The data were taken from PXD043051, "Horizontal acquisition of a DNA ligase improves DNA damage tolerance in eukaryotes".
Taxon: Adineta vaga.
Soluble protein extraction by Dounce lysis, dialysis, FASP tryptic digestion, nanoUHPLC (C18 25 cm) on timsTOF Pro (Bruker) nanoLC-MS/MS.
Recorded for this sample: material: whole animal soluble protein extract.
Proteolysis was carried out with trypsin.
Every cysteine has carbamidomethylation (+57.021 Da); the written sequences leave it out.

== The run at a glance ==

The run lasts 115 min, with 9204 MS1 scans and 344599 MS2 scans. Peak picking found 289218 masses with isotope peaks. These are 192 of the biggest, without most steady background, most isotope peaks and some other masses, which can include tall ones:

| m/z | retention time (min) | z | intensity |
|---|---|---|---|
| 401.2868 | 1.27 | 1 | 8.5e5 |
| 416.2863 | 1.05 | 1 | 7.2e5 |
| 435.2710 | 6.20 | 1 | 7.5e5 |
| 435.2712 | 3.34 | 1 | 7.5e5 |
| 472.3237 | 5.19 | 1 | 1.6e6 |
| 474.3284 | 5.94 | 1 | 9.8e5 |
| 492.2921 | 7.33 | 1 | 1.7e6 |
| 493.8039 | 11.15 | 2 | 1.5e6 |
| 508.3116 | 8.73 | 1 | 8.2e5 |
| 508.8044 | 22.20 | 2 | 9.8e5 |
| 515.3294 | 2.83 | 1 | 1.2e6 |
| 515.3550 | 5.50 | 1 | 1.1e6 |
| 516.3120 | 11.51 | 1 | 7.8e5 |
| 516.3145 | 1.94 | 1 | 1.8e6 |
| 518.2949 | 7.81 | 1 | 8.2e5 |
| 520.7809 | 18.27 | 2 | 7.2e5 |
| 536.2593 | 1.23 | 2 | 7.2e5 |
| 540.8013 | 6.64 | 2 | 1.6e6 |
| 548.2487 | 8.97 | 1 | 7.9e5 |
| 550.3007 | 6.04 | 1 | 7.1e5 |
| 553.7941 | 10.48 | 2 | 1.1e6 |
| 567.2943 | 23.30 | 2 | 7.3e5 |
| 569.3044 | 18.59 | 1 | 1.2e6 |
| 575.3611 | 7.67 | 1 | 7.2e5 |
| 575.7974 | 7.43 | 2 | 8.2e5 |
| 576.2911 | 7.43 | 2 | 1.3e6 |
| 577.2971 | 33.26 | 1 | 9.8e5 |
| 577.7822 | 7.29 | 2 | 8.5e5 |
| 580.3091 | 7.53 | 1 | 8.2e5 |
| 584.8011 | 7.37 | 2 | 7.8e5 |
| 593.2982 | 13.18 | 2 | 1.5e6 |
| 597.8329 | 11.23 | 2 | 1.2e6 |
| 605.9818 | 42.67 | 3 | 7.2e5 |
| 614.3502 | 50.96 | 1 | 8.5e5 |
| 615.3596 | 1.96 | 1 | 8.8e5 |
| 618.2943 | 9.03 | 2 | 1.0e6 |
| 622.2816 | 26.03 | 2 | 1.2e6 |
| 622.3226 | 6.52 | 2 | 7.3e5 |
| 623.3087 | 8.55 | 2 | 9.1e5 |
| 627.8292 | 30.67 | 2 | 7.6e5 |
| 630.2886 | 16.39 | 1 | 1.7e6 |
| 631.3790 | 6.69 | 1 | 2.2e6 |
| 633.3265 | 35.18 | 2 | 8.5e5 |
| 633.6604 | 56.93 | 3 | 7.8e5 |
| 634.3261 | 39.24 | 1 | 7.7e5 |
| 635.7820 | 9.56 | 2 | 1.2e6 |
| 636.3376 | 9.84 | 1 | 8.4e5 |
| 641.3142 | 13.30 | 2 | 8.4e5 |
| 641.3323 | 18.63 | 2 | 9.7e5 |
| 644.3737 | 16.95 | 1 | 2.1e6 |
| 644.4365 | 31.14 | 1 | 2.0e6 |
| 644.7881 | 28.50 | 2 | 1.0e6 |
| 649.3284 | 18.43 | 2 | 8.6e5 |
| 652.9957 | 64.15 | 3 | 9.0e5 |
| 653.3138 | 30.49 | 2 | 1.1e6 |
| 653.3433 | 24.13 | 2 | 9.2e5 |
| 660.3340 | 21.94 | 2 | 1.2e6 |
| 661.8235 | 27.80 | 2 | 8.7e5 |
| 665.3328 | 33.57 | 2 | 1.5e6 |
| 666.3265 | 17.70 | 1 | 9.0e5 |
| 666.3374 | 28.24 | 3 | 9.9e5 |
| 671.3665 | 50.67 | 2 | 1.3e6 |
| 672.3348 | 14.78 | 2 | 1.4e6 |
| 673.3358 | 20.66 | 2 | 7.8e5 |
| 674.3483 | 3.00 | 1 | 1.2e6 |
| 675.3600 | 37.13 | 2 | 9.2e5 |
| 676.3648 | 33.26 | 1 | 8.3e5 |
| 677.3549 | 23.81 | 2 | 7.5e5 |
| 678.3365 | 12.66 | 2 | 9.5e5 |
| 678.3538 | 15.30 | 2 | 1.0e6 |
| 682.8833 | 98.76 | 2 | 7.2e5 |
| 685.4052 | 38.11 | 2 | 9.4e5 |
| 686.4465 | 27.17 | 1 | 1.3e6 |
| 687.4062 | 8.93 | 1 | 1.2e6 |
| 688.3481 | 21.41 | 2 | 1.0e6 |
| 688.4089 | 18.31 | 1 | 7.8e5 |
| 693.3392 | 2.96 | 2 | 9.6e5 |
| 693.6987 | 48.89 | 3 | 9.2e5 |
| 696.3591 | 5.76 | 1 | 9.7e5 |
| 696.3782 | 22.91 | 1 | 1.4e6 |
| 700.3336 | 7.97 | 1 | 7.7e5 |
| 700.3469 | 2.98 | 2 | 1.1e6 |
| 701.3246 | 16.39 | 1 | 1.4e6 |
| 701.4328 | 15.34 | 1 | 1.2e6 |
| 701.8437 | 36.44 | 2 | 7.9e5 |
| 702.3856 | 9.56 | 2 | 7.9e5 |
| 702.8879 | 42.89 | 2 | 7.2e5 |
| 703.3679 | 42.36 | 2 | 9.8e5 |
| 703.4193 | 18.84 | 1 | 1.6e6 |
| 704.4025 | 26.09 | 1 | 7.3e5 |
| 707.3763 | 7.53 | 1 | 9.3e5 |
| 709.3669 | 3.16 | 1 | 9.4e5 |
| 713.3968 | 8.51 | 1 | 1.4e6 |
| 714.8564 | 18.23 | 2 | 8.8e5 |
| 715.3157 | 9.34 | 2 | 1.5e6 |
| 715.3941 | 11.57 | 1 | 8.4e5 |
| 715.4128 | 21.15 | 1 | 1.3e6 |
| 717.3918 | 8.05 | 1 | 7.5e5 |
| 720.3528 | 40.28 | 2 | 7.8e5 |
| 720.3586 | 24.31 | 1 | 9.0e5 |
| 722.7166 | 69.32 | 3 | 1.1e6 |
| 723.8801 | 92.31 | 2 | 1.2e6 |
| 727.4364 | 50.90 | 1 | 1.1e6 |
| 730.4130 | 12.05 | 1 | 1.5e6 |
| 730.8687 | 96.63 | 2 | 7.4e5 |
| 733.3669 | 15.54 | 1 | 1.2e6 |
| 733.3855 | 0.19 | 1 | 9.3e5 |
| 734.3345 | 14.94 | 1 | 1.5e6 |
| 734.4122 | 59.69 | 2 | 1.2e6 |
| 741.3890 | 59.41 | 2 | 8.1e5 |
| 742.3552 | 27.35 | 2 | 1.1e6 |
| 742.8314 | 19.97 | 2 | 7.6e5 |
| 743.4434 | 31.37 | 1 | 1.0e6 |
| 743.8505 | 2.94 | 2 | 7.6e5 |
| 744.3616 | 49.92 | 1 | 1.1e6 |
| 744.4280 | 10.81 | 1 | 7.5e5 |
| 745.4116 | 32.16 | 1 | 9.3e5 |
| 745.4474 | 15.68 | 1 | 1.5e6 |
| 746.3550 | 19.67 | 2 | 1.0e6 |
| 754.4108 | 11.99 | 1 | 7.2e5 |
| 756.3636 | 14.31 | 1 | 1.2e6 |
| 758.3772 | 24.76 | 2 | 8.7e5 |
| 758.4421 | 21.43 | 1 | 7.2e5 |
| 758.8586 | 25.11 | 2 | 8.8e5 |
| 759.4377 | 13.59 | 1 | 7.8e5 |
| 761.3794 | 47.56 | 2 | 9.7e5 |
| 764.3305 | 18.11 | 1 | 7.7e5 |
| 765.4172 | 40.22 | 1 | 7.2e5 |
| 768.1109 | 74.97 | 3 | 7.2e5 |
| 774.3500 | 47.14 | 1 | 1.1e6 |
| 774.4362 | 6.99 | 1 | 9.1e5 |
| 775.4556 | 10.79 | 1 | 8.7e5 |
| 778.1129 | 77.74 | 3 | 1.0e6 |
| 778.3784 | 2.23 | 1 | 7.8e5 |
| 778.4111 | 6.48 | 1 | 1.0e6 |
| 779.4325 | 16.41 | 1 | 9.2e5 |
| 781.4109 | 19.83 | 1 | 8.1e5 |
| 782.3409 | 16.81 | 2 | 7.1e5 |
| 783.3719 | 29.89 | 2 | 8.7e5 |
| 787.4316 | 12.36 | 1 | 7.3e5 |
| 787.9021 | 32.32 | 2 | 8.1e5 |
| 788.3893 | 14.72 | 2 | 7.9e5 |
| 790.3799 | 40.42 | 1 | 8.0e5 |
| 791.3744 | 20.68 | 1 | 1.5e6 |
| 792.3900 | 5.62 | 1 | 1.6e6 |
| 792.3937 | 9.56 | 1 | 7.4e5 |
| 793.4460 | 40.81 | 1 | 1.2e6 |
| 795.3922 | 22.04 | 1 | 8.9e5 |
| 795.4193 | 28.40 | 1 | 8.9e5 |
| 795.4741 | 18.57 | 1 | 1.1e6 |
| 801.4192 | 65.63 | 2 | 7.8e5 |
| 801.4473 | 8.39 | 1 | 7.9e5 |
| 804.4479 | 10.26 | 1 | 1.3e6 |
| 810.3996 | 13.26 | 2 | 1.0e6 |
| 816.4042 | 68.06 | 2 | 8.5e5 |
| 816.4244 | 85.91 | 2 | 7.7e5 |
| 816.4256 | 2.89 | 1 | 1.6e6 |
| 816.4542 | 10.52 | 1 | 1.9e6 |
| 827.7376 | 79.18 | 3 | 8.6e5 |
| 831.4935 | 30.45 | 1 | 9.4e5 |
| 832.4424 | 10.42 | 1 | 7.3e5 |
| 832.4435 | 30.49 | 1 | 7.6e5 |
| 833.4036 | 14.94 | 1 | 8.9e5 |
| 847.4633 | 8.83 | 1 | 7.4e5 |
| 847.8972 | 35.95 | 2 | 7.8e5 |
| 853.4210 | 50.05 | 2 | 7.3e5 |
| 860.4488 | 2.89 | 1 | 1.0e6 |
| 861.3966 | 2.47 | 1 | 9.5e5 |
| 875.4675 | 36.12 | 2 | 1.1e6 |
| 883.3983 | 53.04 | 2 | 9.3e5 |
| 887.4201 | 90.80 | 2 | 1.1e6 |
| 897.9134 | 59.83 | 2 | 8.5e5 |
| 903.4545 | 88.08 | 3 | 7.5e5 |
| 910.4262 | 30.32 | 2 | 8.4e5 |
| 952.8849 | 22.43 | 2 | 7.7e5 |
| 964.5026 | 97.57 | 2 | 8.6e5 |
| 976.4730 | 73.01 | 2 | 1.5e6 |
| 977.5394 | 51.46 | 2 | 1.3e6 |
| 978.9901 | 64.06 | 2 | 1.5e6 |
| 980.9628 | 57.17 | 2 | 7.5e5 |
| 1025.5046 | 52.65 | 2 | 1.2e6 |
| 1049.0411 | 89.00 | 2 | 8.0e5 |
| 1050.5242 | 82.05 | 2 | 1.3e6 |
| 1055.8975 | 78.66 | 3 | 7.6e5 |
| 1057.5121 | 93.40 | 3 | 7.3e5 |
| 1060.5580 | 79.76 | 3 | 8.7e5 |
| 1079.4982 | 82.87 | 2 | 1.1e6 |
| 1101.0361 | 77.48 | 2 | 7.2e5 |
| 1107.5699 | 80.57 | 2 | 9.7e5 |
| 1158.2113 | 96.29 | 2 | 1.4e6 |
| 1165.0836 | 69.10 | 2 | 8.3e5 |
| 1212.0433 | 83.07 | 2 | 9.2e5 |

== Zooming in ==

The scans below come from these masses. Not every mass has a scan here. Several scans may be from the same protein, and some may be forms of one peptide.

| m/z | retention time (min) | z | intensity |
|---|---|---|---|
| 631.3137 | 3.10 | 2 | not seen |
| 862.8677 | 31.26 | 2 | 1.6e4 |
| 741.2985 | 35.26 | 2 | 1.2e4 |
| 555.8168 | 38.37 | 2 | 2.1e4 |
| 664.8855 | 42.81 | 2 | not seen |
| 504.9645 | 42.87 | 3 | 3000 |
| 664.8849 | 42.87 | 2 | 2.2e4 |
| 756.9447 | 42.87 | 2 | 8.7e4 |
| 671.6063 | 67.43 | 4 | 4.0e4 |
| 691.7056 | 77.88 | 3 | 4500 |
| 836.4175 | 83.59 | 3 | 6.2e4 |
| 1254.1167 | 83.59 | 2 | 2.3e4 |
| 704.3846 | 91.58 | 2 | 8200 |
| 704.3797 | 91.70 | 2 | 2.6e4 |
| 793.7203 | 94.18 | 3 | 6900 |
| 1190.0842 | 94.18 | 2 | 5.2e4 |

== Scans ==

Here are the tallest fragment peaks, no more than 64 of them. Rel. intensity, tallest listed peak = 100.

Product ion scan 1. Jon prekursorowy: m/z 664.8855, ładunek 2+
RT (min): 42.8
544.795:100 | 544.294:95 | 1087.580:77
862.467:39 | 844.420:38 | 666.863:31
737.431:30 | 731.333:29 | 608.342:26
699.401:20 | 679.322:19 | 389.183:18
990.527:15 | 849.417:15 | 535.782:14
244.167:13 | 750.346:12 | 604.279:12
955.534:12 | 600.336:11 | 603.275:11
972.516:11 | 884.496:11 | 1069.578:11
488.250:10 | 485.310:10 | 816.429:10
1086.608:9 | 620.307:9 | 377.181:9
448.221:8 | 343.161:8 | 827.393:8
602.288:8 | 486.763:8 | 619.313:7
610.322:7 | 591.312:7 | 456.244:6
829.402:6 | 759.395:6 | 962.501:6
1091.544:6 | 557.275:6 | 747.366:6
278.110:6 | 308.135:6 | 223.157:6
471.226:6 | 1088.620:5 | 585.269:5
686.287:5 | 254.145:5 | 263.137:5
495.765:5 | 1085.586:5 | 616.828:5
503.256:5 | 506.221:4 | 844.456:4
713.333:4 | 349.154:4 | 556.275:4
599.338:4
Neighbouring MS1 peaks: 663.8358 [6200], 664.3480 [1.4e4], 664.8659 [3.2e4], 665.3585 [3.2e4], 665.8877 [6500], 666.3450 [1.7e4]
Marked peaks:
244.17,y2 +PK
485.31,y4 +QI
600.34,y5 +D
699.40,y6 +V
862.47,y7 +Y
990.53,y8 +Q
495.77,y8^2
1087.58,y9 +P
544.29,y9^2
608.34,y10^2 +K
844.46,b7
972.52,b8 +Q
486.76,b8^2
1069.58,y9-H2O
535.78,y9-NH3^2
599.34,y10-H2O^2
343.16,VDQ internal
389.18,PQY internal
456.24,VDQI internal
488.25,PQYV internal
603.28,PQYVD internal
731.33,PQYVDQ internal
544.80,y9^2+i
Ranking:
#1 LKPQYVDQIPK 0.99
Protein: a variant or close relative of ATP-binding cassette sub-family E member 1 (EDS130_LOCUS12047, A0A814CQ86, Adineta ricciae)

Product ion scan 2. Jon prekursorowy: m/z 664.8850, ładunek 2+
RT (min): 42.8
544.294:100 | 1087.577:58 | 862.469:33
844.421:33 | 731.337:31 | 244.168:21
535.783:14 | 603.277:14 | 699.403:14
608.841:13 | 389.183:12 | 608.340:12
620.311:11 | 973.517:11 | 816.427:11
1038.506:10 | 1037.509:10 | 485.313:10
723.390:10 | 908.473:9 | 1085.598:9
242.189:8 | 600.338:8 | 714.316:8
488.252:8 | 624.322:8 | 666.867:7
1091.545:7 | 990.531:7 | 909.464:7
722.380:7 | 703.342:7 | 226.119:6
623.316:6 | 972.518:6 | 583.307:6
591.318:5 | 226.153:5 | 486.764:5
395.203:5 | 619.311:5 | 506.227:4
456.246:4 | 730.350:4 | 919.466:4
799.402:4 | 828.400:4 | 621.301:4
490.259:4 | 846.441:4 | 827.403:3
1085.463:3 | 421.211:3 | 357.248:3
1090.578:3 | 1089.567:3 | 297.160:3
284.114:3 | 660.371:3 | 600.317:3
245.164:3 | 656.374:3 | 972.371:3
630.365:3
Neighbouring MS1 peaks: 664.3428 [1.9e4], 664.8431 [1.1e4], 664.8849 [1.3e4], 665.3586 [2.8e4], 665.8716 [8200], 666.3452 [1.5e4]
The same precursor as scan 1 and at about the same time. Shared peaks include scan 1's y4, y5, y6, y7, y8, y9, y9^2 and y10^2.
Marked peaks:
244.17,y2 +PK
357.25,y3 +I
485.31,y4 +Q
600.34,y5 +D
699.40,y6 +V
862.47,y7 +Y
990.53,y8 +Q
1087.58,y9 +P
544.29,y9^2
608.34,y10^2 +K
242.19,b2 +LK
630.37,b5 +PQY
972.52,b8 +VDQ
486.76,b8^2
1085.60,b9 +I
583.31,y5-NH3
973.52,y8-NH3
535.78,y9-NH3^2
656.37,parent-NH3^2
226.12,PQ internal
389.18,PQY internal
456.25,VDQI internal
488.25,PQYV internal
506.23,QYVD internal
603.28,PQYVD internal
731.34,PQYVDQ internal
608.84,y10^2+i
Ranking:
#1 LKPQYVDQIPK 0.99
Protein: a variant or close relative of ATP-binding cassette sub-family E member 1 (EDS130_LOCUS12047, A0A814CQ86, Adineta ricciae)

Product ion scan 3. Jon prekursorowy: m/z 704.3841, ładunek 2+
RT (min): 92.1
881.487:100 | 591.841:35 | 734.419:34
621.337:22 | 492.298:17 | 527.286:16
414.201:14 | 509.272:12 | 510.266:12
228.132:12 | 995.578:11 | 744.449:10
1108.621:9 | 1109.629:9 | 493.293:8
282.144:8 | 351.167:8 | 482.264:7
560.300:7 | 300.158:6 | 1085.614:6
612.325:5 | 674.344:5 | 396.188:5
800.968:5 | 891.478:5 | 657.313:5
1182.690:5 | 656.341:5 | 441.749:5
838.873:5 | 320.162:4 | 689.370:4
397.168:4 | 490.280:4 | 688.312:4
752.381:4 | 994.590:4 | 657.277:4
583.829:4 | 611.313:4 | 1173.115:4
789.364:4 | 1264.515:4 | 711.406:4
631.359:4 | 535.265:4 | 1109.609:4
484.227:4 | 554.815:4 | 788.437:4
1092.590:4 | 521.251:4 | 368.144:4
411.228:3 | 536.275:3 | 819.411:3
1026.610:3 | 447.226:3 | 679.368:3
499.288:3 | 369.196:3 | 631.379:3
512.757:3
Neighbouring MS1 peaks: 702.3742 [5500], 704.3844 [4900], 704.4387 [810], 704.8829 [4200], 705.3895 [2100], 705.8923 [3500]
Marked peaks:
492.30,y4
621.34,y5 +E
734.42,y6 +L
881.49,y7 +F
994.59,y8 +I
1108.62,y9 +N
554.82,y9^2
300.16,b3 +EGI
414.20,b4 +N
527.29,b5 +I
674.34,b6 +F
631.36,y11-NH3^2
282.14,b3-H2O
396.19,b4-H2O
397.17,b4-NH3
509.27,b5-H2O
510.27,b5-NH3
656.34,b6-H2O
499.29,a5
447.23,FLEG internal
1109.63,y9+i
Ranking:
#1 EGINIFLEGFIR 0.99
Protein: a variant or close relative of ATP-binding cassette sub-family E member 1 (EDS130_LOCUS12047, A0A814CQ86, Adineta ricciae)

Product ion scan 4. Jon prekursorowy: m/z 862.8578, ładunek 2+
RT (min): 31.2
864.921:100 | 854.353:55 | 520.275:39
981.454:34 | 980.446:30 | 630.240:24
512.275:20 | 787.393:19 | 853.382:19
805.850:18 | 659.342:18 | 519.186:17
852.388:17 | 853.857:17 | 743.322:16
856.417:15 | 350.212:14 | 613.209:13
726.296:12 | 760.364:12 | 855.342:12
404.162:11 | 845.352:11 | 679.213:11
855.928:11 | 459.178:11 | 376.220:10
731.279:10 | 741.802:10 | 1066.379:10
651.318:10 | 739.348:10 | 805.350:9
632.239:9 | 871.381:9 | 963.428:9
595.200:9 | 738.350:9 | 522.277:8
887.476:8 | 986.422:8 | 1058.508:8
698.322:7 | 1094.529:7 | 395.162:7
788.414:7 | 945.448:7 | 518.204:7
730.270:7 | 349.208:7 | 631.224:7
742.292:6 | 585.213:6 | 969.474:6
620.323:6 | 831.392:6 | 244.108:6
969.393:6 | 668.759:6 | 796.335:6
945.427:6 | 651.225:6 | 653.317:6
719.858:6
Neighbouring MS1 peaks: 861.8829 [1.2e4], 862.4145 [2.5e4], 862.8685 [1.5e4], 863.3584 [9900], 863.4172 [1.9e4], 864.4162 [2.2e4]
Marked peaks:
349.21,y3 +TTK
512.28,y4 +Y
659.34,y5 +F
787.39,y6 +Q
805.35,y12^2
404.16,b3 +DKC
519.19,b4 +D
679.21,b5 +C
1066.38,b8 +CVQ
796.34,y12-H2O^2
730.27,b11-H2O^2
651.23,a5
853.86,parent-H2O^2
854.35,parent-NH3^2
805.85,y12^2+i
Ranking:
#1 DKCDCCVQFYTTK 0.99
Protein: Rhomboid-like protein (JYZ213_LOCUS21568, A0A814PCL2, Adineta steineri)

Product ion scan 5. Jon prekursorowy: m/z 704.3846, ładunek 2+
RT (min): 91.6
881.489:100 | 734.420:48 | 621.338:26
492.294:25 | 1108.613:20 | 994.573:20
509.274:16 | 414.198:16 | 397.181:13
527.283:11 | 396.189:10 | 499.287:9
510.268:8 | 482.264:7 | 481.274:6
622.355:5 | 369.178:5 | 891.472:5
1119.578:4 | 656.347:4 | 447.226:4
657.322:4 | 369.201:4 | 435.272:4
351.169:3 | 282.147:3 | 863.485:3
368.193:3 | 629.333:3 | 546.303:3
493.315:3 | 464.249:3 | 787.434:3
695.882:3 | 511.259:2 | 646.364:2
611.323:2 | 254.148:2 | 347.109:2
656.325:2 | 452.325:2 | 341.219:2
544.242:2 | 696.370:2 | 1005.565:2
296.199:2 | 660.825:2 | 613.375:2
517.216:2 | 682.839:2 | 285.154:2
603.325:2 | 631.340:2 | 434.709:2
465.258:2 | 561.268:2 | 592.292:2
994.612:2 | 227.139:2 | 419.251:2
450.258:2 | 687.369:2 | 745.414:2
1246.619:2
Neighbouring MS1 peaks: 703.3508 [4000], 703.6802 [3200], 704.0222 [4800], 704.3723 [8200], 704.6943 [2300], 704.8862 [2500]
The same precursor as scan 3. Shared peaks include scan 3's b4, b5, y4, y5, y6, y7, y8 and y9.
Marked peaks:
435.27,y3 +FIR
492.29,y4 +G
621.34,y5 +E
734.42,y6 +L
881.49,y7 +F
994.57,y8 +I
1108.61,y9 +N
414.20,b4
527.28,b5 +I
787.43,b7 +FL
603.33,y5-H2O
863.49,y7-H2O
546.30,y9-NH3^2
282.15,b3-H2O
396.19,b4-H2O
509.27,b5-H2O
656.35,b6-H2O
657.32,b6-NH3
499.29,a5
285.15,GIN internal
341.22,INI internal
447.23,FLEG internal
Ranking:
#1 EGINIFLEGFIR 0.99
Protein: a variant or close relative of ATP-binding cassette sub-family E member 1 (EDS130_LOCUS12047, A0A814CQ86, Adineta ricciae)

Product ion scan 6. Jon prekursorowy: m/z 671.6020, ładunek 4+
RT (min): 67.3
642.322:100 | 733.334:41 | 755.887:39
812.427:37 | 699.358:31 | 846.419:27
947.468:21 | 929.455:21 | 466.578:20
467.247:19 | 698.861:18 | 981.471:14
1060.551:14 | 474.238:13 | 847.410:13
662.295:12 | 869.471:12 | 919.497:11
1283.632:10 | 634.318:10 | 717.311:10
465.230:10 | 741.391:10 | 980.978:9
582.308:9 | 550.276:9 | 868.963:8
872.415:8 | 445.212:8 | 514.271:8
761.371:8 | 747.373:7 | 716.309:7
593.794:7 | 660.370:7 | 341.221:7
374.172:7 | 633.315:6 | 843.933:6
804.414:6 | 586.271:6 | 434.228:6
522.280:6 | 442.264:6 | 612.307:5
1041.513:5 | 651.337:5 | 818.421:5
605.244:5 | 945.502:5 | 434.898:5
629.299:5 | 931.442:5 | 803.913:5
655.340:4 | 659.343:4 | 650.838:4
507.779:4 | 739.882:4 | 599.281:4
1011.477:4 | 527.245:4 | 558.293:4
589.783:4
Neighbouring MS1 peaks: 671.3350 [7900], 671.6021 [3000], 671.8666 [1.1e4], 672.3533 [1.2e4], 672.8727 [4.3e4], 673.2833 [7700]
Marked peaks:
514.27,y4
629.30,y5 +D
872.42,y7 +DK
550.28,y9^2 +NL
593.79,y10^2 +S
1283.63,y11 +P
642.32,y11^2
698.86,y12^2 +L
755.89,y13^2 +N
812.43,y14^2 +I
868.96,y15^2 +I
919.50,y16^2 +T
662.30,b5
733.33,b6 +A
846.42,b7 +I
947.47,b8 +T
474.24,b8^2
1060.55,b9 +I
633.32,y11-H2O^2
747.37,y13-NH3^2
803.91,y14-NH3^2
716.31,b6-NH3
929.46,b8-H2O
465.23,b8-H2O^2
818.42,a7
341.22,IIN internal
374.17,PFE internal
442.26,TIIN internal
527.25,PSNLD internal
558.29,PFEAI internal
655.34,PSNLDK internal
659.34,PFEAIT internal
699.36,y12^2+i
804.41,y14-NH3^2+i
869.47,y15^2+i
Ranking:
#1 KCPFEAITIINLPSNLDKDTTHR 0.99
Protein: ATP-binding cassette sub-family E member 1 (EDS130_LOCUS12047, A0A814CQ86, Adineta ricciae)

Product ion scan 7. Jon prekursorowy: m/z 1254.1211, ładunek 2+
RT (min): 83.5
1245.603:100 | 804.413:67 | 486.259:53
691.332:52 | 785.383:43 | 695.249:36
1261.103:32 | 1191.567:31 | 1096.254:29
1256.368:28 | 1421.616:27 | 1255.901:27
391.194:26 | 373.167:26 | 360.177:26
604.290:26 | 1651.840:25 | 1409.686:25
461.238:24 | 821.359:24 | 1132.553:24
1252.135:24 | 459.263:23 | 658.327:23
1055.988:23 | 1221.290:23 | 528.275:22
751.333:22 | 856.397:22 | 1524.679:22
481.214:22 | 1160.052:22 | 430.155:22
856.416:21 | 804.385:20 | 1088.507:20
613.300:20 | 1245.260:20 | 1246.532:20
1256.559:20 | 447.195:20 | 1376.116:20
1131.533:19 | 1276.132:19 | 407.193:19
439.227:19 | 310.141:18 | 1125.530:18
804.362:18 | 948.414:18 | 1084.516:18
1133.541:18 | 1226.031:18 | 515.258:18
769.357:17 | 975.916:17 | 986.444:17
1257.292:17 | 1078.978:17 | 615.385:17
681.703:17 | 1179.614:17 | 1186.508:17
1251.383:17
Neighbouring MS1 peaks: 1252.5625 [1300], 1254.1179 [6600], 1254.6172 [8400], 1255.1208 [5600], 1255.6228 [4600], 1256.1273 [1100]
Marked peaks:
391.19,y3 +TDR
691.33,y6 +SNV
804.41,y7 +L
1179.61,y10 +LFD
1409.69,y12 +TE
1651.84,y14 +EI
1132.55,y20^2
373.17,b3 +KDE
486.26,b4 +L
785.38,b7 +GNQ
856.42,b8 +A
1245.60,parent-NH3^2
Ranking:
#1 KDELGNQAEITELFDLSNVTDR 0.90
Protein: a variant or close relative of ATP-binding cassette sub-family E member 1 (EDS130_LOCUS12047, A0A814CQ86, Adineta ricciae)

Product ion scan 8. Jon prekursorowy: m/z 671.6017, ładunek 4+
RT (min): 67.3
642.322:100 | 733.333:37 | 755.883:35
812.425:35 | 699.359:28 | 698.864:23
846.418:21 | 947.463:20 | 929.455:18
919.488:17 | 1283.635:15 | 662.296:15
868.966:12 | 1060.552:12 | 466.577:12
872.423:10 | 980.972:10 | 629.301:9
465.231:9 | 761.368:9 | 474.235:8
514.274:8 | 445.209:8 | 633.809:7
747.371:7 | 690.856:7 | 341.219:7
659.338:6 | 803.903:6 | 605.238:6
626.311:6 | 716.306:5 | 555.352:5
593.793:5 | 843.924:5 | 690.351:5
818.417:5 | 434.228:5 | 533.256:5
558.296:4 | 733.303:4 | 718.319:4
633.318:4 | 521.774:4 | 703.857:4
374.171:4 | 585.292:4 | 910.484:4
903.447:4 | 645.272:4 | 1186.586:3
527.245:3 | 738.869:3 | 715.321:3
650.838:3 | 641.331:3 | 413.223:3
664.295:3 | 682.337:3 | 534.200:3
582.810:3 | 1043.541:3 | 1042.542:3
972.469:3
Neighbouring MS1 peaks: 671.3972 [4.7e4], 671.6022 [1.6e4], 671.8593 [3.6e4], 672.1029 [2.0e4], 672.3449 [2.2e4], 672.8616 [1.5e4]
Same precursor as scan 6 and at about the same time. The peaks in common include scan 6's y10^2, y11, y11^2, y12^2, y13^2, y14^2, y15^2 and y16^2.
Marked peaks:
413.22,y3 +THR
514.27,y4 +T
629.30,y5 +D
872.42,y7 +DK
1186.59,y10 +SNL
593.79,y10^2
1283.64,y11 +P
642.32,y11^2
698.86,y12^2 +L
755.88,y13^2 +N
812.43,y14^2 +I
868.97,y15^2 +I
919.49,y16^2 +T
533.26,b4
662.30,b5 +E
733.33,b6 +A
846.42,b7 +I
947.46,b8 +T
474.24,b8^2
1060.55,b9 +I
633.32,y11-H2O^2
633.81,y11-NH3^2
690.35,y12-NH3^2
747.37,y13-NH3^2
803.90,y14-NH3^2
910.48,y16-H2O^2
645.27,b5-NH3
715.32,b6-H2O
716.31,b6-NH3
929.46,b8-H2O
465.23,b8-H2O^2
1042.54,b9-H2O
521.77,b9-H2O^2
818.42,a7
341.22,IIN internal
374.17,PFE internal
445.21,PFEA internal
527.25,PSNLD internal
534.20,CPFE internal
558.30,PFEAI internal
659.34,PFEAIT internal
690.86,y12-NH3^2+i
1043.54,b9-H2O+i
Ranking:
#1 KCPFEAITIINLPSNLDKDTTHR 0.99
Protein: ATP-binding cassette sub-family E member 1 (EDS130_LOCUS12047, A0A814CQ86, Adineta ricciae)

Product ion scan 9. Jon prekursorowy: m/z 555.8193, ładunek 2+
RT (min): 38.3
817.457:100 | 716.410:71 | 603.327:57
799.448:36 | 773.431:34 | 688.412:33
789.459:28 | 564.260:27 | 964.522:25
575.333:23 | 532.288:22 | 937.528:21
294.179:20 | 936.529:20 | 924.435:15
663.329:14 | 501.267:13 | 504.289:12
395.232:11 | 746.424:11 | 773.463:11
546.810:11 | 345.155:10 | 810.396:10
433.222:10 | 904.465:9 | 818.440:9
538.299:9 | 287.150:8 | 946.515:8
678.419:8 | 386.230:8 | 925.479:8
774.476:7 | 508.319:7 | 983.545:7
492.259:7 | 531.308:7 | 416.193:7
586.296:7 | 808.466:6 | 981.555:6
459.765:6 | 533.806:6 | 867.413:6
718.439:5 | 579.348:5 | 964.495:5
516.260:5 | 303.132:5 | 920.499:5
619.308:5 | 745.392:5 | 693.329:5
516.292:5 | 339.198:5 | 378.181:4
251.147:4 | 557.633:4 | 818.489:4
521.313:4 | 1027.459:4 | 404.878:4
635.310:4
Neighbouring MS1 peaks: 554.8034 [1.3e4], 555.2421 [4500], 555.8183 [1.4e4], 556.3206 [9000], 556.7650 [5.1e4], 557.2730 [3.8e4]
Marked peaks:
294.18,y2 +FK
395.23,y3 +T
508.32,y4 +L
579.35,y5 +A
678.42,y6 +V
433.22,b3 +FRE
532.29,b4 +V
603.33,b5 +A
716.41,b6 +L
817.46,b7 +T
964.52,b8 +F
789.46,y7-H2O
287.15,b2-NH3
416.19,b3-NH3
586.30,b5-NH3
799.45,b7-H2O
946.52,b8-H2O
575.33,a5
688.41,a6
936.53,a8
546.81,parent-H2O^2
937.53,a8+i
Ranking:
#1 FREVALTFK 0.99
Protein: a variant or close relative of ATP-binding cassette sub-family E member 1 (EDS130_LOCUS12047, A0A814CQ86, Adineta ricciae)
Probable second peptide in the scan: STGGFVWACK (2+), giving b4 303.13, y3 378.18, y4 564.26, y5 663.33, y6 810.40, y7 867.41, y8 924.44

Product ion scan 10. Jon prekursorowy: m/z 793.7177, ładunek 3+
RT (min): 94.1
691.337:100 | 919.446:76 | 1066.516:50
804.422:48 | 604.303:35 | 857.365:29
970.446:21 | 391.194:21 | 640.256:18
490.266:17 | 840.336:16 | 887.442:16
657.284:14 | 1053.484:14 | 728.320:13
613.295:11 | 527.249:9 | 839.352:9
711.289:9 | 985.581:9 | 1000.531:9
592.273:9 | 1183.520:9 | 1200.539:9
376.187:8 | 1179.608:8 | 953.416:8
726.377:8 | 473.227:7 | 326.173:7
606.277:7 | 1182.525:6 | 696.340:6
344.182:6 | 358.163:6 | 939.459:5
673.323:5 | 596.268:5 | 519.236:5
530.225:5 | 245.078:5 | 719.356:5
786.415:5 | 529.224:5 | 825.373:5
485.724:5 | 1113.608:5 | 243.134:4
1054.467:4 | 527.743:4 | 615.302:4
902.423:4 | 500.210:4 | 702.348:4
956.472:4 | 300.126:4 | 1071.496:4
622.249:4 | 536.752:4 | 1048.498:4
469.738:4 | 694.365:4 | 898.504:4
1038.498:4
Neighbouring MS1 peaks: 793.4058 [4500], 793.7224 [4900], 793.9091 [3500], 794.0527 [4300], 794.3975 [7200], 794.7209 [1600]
Against scan 7, the neutral mass is about 128.10 Da lighter. Recurring here: that scan's y3, y6, y7 and y10. Shifted by that mass: scan 7's b3 to 245.08 (b2 here), b4 to 358.16 (b3 here), b7 to 657.28 (b6 here), b8 to 728.32 (b7 here).
Marked peaks:
391.19,y3 +TDR
490.27,y4 +V
604.30,y5 +N
691.34,y6 +S
804.42,y7 +L
919.45,y8 +D
1066.52,y9 +F
1179.61,y10 +L
245.08,b2 +DE
358.16,b3 +L
529.22,b5 +GN
657.28,b6 +Q
728.32,b7 +A
857.37,b8 +E
970.45,b9 +I
1071.50,b10 +T
1200.54,b11 +E
673.32,y6-H2O
786.42,y7-H2O
902.42,y8-NH3
1048.50,y9-H2O
696.34,y12-H2O^2
640.26,b6-NH3
711.29,b7-NH3
839.35,b8-H2O
840.34,b8-NH3
953.42,b9-NH3
1053.48,b10-H2O
1054.47,b10-NH3
1182.53,b11-H2O
1183.52,b11-NH3
243.13,EL internal
326.17,EIT-H2O internal
344.18,EIT internal
376.19,LFD internal
473.23,EITE internal
Ranking:
#1 DELGNQAEITELFDLSNVTDR 0.99
Protein: a variant or close relative of ATP-binding cassette sub-family E member 1 (EDS130_LOCUS12047, A0A814CQ86, Adineta ricciae)

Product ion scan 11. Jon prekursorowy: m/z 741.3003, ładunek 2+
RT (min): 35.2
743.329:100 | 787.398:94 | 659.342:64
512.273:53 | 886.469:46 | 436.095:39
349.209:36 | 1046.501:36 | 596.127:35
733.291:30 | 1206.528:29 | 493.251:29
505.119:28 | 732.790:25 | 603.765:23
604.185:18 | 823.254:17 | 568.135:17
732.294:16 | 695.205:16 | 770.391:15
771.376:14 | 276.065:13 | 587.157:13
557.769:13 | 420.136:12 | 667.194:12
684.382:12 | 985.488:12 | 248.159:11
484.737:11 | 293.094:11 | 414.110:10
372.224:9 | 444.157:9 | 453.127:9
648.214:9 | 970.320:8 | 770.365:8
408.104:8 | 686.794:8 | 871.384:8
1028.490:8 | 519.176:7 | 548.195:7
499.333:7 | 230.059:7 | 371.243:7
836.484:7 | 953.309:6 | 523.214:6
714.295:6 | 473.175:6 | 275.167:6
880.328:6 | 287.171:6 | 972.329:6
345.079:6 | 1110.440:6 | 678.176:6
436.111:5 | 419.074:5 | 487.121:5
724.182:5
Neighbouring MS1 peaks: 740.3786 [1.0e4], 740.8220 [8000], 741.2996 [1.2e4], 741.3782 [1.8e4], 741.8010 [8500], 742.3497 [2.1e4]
Relative to scan 4, this peptide measures about 243.12 Da lighter. Shared peaks include that scan's y3, y4, y5 and y6. Moved by the same mass: that scan's b4 to 276.07 (b2 here), b5 to 436.10 (b3 here), b8 to 823.25 (b6 here).
Marked peaks:
248.16,y2 +TK
349.21,y3 +T
512.27,y4 +Y
659.34,y5 +F
787.40,y6 +Q
886.47,y7 +V
1046.50,y8 +C
1206.53,y9 +C
603.77,y9^2
276.07,b2 +CD
436.10,b3 +C
596.13,b4 +C
823.25,b6 +VQ
970.32,b7 +F
770.37,y6-NH3
1028.49,y8-H2O
408.10,a3
568.14,a4
732.29,parent-H2O^2
732.79,parent-NH3^2
420.14,CCV internal
548.20,CCVQ internal
733.29,parent-NH3^2+i
Ranking:
#1 CDCCVQFYTTK 0.99
Protein: Rhomboid-like protein (JYZ213_LOCUS21568, A0A814PCL2, Adineta steineri)

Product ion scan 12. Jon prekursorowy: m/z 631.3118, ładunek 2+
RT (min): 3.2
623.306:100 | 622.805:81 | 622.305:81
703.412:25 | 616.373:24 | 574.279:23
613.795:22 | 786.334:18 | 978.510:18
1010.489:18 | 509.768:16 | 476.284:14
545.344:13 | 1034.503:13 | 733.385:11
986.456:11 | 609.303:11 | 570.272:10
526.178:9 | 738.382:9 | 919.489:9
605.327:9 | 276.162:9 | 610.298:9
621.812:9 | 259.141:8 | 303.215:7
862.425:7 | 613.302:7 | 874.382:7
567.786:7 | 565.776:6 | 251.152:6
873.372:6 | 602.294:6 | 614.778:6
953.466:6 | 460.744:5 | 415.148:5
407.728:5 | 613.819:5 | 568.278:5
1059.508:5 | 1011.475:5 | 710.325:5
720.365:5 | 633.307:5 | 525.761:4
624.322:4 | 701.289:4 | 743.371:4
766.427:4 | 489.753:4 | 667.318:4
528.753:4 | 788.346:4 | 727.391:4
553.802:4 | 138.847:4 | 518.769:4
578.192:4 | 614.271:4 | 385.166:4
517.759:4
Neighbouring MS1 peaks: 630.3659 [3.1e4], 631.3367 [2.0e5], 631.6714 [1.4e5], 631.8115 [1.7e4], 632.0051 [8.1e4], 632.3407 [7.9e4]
Marked peaks:
476.28,y4
605.33,y5 +E
733.39,y6 +Q
862.43,y7 +E
509.77,y8^2 +R
786.33,b6
873.37,b7 +S
986.46,b8 +L
259.14,y2-NH3
622.31,parent-H2O^2
622.81,parent-NH3^2
623.31,parent-NH3^2+i
Ranking:
#1 QDREQESLTR 0.99
Protein: ATP-binding cassette sub-family E member 1 (EDS130_LOCUS12047, A0A814CQ86, Adineta ricciae)

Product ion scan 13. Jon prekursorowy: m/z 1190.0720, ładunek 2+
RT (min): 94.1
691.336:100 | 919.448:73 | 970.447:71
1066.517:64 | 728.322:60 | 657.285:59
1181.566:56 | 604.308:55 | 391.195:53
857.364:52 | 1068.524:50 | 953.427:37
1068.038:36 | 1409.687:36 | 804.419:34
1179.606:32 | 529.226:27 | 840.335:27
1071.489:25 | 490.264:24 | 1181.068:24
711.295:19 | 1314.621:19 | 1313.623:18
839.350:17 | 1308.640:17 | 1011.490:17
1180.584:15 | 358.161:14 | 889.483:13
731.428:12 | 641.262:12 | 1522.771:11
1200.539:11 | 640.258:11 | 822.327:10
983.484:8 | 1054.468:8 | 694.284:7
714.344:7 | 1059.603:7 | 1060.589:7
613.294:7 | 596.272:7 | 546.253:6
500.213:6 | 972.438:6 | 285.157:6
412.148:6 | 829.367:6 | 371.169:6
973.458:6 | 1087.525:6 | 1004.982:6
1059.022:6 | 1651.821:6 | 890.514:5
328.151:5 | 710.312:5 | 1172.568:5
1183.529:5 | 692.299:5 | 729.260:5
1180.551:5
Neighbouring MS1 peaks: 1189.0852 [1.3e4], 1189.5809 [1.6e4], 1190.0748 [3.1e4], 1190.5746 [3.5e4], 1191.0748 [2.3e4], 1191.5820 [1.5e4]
Same neutral mass as scan 10, in a different charge state and at about the same time. Recurring here: scan 10's y3, y4, y5, y6, y7, y8, y9 and y10.
Marked peaks:
391.20,y3 +TDR
490.26,y4 +V
604.31,y5 +N
691.34,y6 +S
804.42,y7 +L
919.45,y8 +D
1066.52,y9 +F
1179.61,y10 +L
1308.64,y11 +E
1409.69,y12 +T
1522.77,y13 +I
1651.82,y14 +E
1011.49,y18^2
1068.04,y19^2 +L
358.16,b3 +DEL
529.23,b5 +GN
657.29,b6 +Q
728.32,b7 +A
857.36,b8 +E
970.45,b9 +I
1071.49,b10 +T
1200.54,b11 +E
1313.62,b12 +L
1059.02,y19-H2O^2
640.26,b6-NH3
710.31,b7-H2O
711.30,b7-NH3
839.35,b8-H2O
840.34,b8-NH3
953.43,b9-NH3
1054.47,b10-NH3
829.37,a8
1181.07,parent-H2O^2
1181.57,parent-NH3^2
285.16,LGN internal
371.17,GNQA internal
1314.62,b12+i
Ranking:
#1 DELGNQAEITELFDLSNVTDR 0.99
Protein: a variant or close relative of ATP-binding cassette sub-family E member 1 (EDS130_LOCUS12047, A0A814CQ86, Adineta ricciae)

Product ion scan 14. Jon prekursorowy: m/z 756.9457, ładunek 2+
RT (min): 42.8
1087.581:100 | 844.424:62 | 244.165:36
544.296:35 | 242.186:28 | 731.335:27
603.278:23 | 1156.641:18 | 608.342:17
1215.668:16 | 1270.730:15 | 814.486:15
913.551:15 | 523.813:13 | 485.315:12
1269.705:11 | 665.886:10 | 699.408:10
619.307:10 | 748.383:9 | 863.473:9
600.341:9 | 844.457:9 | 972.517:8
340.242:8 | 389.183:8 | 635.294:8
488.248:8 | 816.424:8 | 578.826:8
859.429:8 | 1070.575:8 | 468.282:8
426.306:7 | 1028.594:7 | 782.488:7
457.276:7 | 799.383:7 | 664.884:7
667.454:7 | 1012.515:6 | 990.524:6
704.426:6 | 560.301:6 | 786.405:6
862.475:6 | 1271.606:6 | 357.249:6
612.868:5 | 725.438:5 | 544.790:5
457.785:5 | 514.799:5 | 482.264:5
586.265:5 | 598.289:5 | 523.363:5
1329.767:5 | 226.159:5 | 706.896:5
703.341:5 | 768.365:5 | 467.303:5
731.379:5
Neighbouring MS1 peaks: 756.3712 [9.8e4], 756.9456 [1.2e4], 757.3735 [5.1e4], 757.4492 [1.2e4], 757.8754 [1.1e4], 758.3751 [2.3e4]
Against scan 1, the neutral mass is about 184.12 Da heavier. The peaks in common include that scan's y4, y5, y6, y7, y8, y9, y9^2 and y10^2. Shifted by that mass, divided by the ion's charge: scan 1's b7 to 1028.59 (b9 here), b8 to 1156.64 (b10 here), b8^2 to 578.83 (b10^2 here).
Marked peaks:
244.17,y2 +PK
357.25,y3 +I
485.32,y4 +Q
600.34,y5 +D
699.41,y6 +V
862.48,y7 +Y
990.52,y8 +Q
1087.58,y9 +P
544.30,y9^2
1215.67,y10 +K
608.34,y10^2
664.88,y11^2 +L
426.31,b4
523.36,b5 +P
814.49,b7 +QY
913.55,b8 +V
457.28,b8^2
1028.59,b9 +D
514.80,b9^2
1156.64,b10 +Q
578.83,b10^2
1269.71,b11 +I
467.30,y4-H2O
468.28,y4-NH3
844.46,y7-H2O
972.52,y8-H2O
242.19,LK internal
389.18,PQY internal
603.28,PQYVD internal
731.34,PQYVDQ internal
Ranking:
#1 AILKPQYVDQIPK 0.99
Protein: a variant or close relative of ATP-binding cassette sub-family E member 1 (EDS130_LOCUS12047, A0A814CQ86, Adineta ricciae)

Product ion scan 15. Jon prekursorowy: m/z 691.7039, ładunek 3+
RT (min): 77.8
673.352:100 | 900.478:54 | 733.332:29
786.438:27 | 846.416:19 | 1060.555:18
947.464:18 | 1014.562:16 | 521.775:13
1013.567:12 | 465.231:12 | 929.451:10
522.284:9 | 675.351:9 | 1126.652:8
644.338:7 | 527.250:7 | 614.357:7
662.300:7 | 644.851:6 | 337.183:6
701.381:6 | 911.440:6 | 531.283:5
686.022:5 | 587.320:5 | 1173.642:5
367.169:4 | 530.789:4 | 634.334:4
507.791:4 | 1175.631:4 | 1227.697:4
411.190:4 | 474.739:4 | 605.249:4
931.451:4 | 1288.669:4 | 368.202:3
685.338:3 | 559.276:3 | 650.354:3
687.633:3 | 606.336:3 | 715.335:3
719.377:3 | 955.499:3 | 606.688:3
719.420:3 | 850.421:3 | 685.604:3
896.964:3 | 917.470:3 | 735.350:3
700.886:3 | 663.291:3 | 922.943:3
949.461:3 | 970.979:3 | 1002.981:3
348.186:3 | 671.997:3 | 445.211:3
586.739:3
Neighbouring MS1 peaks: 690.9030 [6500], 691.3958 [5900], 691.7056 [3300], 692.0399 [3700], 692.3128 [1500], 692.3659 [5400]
Relative to scan 8, the neutral mass is about 610.29 Da lighter. The peaks in common include that scan's b5, b6, b7, b8 and b9. Moved by the same mass, divided by the ion's charge: that scan's y11 to 673.35 (y6 here), y11^2 to 337.18 (y6^2 here), y16^2 to 614.36 (y11^2 here).
Marked peaks:
673.35,y6
337.18,y6^2
786.44,y7 +L
900.48,y8 +N
1013.57,y9 +I
1126.65,y10 +I
1227.70,y11 +T
614.36,y11^2
662.30,b5
733.33,b6 +A
367.17,b6^2
846.42,b7 +I
947.46,b8 +T
1060.56,b9 +I
1173.64,b10 +I
587.32,b10^2
644.34,b11^2 +N
700.89,b12^2 +L
559.28,y5-NH3
715.34,b6-H2O
929.45,b8-H2O
465.23,b8-H2O^2
521.78,b9-H2O^2
955.50,b17-NH3^2
686.02,parent-NH3^3
445.21,PFEA internal
527.25,PSNLD internal
Ranking:
#1 KCPFEAITIINLPSNLDK 0.90
Protein: ATP-binding cassette sub-family E member 1 (EDS130_LOCUS12047, A0A814CQ86, Adineta ricciae)

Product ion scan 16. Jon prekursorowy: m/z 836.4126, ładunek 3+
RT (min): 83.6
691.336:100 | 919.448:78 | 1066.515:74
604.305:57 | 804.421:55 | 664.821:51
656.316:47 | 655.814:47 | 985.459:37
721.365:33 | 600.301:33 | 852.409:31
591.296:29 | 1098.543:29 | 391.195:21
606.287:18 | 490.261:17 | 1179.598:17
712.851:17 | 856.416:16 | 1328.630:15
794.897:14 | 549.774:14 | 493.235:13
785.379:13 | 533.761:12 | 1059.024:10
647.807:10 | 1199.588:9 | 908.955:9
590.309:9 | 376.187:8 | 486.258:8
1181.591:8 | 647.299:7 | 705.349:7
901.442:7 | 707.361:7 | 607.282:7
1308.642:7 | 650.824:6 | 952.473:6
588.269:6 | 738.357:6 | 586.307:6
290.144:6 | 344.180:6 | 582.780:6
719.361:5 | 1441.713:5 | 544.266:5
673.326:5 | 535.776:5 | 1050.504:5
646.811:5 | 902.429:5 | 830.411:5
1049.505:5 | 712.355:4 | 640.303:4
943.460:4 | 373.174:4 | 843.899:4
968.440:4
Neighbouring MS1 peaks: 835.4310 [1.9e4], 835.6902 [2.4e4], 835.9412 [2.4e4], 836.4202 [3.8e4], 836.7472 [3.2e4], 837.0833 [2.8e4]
Same neutral mass as scan 7, at another charge and at about the same time. Shared peaks include that scan's b3, b4, b7, b8, y3, y6, y7 and y10.
Marked peaks:
290.14,y2 +DR
391.20,y3 +T
490.26,y4 +V
604.31,y5 +N
691.34,y6 +S
804.42,y7 +L
919.45,y8 +D
1066.52,y9 +F
533.76,y9^2
1179.60,y10 +L
590.31,y10^2
1308.64,y11 +E
705.35,y12^2 +T
373.17,b3 +KDE
486.26,b4 +L
785.38,b7 +GNQ
856.42,b8 +A
985.46,b9 +E
493.24,b9^2
1098.54,b10 +I
549.77,b10^2
1199.59,b11 +T
600.30,b11^2
1328.63,b12 +E
664.82,b12^2
1441.71,b13 +L
721.37,b13^2
794.90,b14^2 +F
852.41,b15^2 +D
908.96,b16^2 +L
952.47,b17^2 +S
1059.02,b19^2 +NV
673.33,y6-H2O
901.44,y8-H2O
902.43,y8-NH3
968.44,b9-NH3
1181.59,b11-H2O
591.30,b11-H2O^2
655.81,b12-H2O^2
656.32,b12-NH3^2
712.36,b13-H2O^2
712.85,b13-NH3^2
843.90,b15-NH3^2
943.46,b17-H2O^2
1050.50,b19-NH3^2
830.41,parent-H2O^3
344.18,EIT internal
376.19,LFD internal
Ranking:
#1 KDELGNQAEITELFDLSNVTDR 0.99
Protein: a variant or close relative of ATP-binding cassette sub-family E member 1 (EDS130_LOCUS12047, A0A814CQ86, Adineta ricciae)

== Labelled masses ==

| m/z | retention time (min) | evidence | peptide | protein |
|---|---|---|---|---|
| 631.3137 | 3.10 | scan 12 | QDREQESLTR | ATP-binding cassette sub-family E member 1 (A0A814CQ86) |
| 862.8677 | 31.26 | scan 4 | DKCDCCVQFYTTK | Rhomboid-like protein (A0A814PCL2) |
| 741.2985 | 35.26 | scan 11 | CDCCVQFYTTK | Rhomboid-like protein (A0A814PCL2) |
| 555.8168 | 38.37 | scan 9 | FREVALTFK | a variant or close relative of ATP-binding cassette sub-family E member 1 (A0A814CQ86) |
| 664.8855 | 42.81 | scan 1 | LKPQYVDQIPK | a variant or close relative of ATP-binding cassette sub-family E member 1 (A0A814CQ86) |
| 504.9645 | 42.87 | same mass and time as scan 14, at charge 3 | AILKPQYVDQIPK | a variant or close relative of ATP-binding cassette sub-family E member 1 (A0A814CQ86) |
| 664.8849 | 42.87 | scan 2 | LKPQYVDQIPK | a variant or close relative of ATP-binding cassette sub-family E member 1 (A0A814CQ86) |
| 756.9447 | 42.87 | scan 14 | AILKPQYVDQIPK | a variant or close relative of ATP-binding cassette sub-family E member 1 (A0A814CQ86) |
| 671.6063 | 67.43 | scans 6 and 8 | KCPFEAITIINLPSNLDKDTTHR | ATP-binding cassette sub-family E member 1 (A0A814CQ86) |
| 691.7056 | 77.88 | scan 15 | KCPFEAITIINLPSNLDK | ATP-binding cassette sub-family E member 1 (A0A814CQ86) |
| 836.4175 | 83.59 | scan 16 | KDELGNQAEITELFDLSNVTDR | a variant or close relative of ATP-binding cassette sub-family E member 1 (A0A814CQ86) |
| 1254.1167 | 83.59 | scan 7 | KDELGNQAEITELFDLSNVTDR | a variant or close relative of ATP-binding cassette sub-family E member 1 (A0A814CQ86) |
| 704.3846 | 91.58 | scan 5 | EGINIFLEGFIR | a variant or close relative of ATP-binding cassette sub-family E member 1 (A0A814CQ86) |
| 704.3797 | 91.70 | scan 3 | EGINIFLEGFIR | a variant or close relative of ATP-binding cassette sub-family E member 1 (A0A814CQ86) |
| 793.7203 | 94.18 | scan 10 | DELGNQAEITELFDLSNVTDR | a variant or close relative of ATP-binding cassette sub-family E member 1 (A0A814CQ86) |
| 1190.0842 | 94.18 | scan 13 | DELGNQAEITELFDLSNVTDR | a variant or close relative of ATP-binding cassette sub-family E member 1 (A0A814CQ86) |

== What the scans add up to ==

- Scans 1, 2, 3, 5, 6, 7, 8, 9, 10, 12, 13, 14, 15 and 16: 9 peptides of ATP-binding cassette sub-family E member 1 (EDS130_LOCUS12047, A0A814CQ86, Adineta ricciae) or of its close relatives.
- Scans 4 and 11: 2 peptides of Rhomboid-like protein (JYZ213_LOCUS21568, A0A814PCL2, Adineta steineri). These scans cover residues 1225-1237 of its 2354 residues.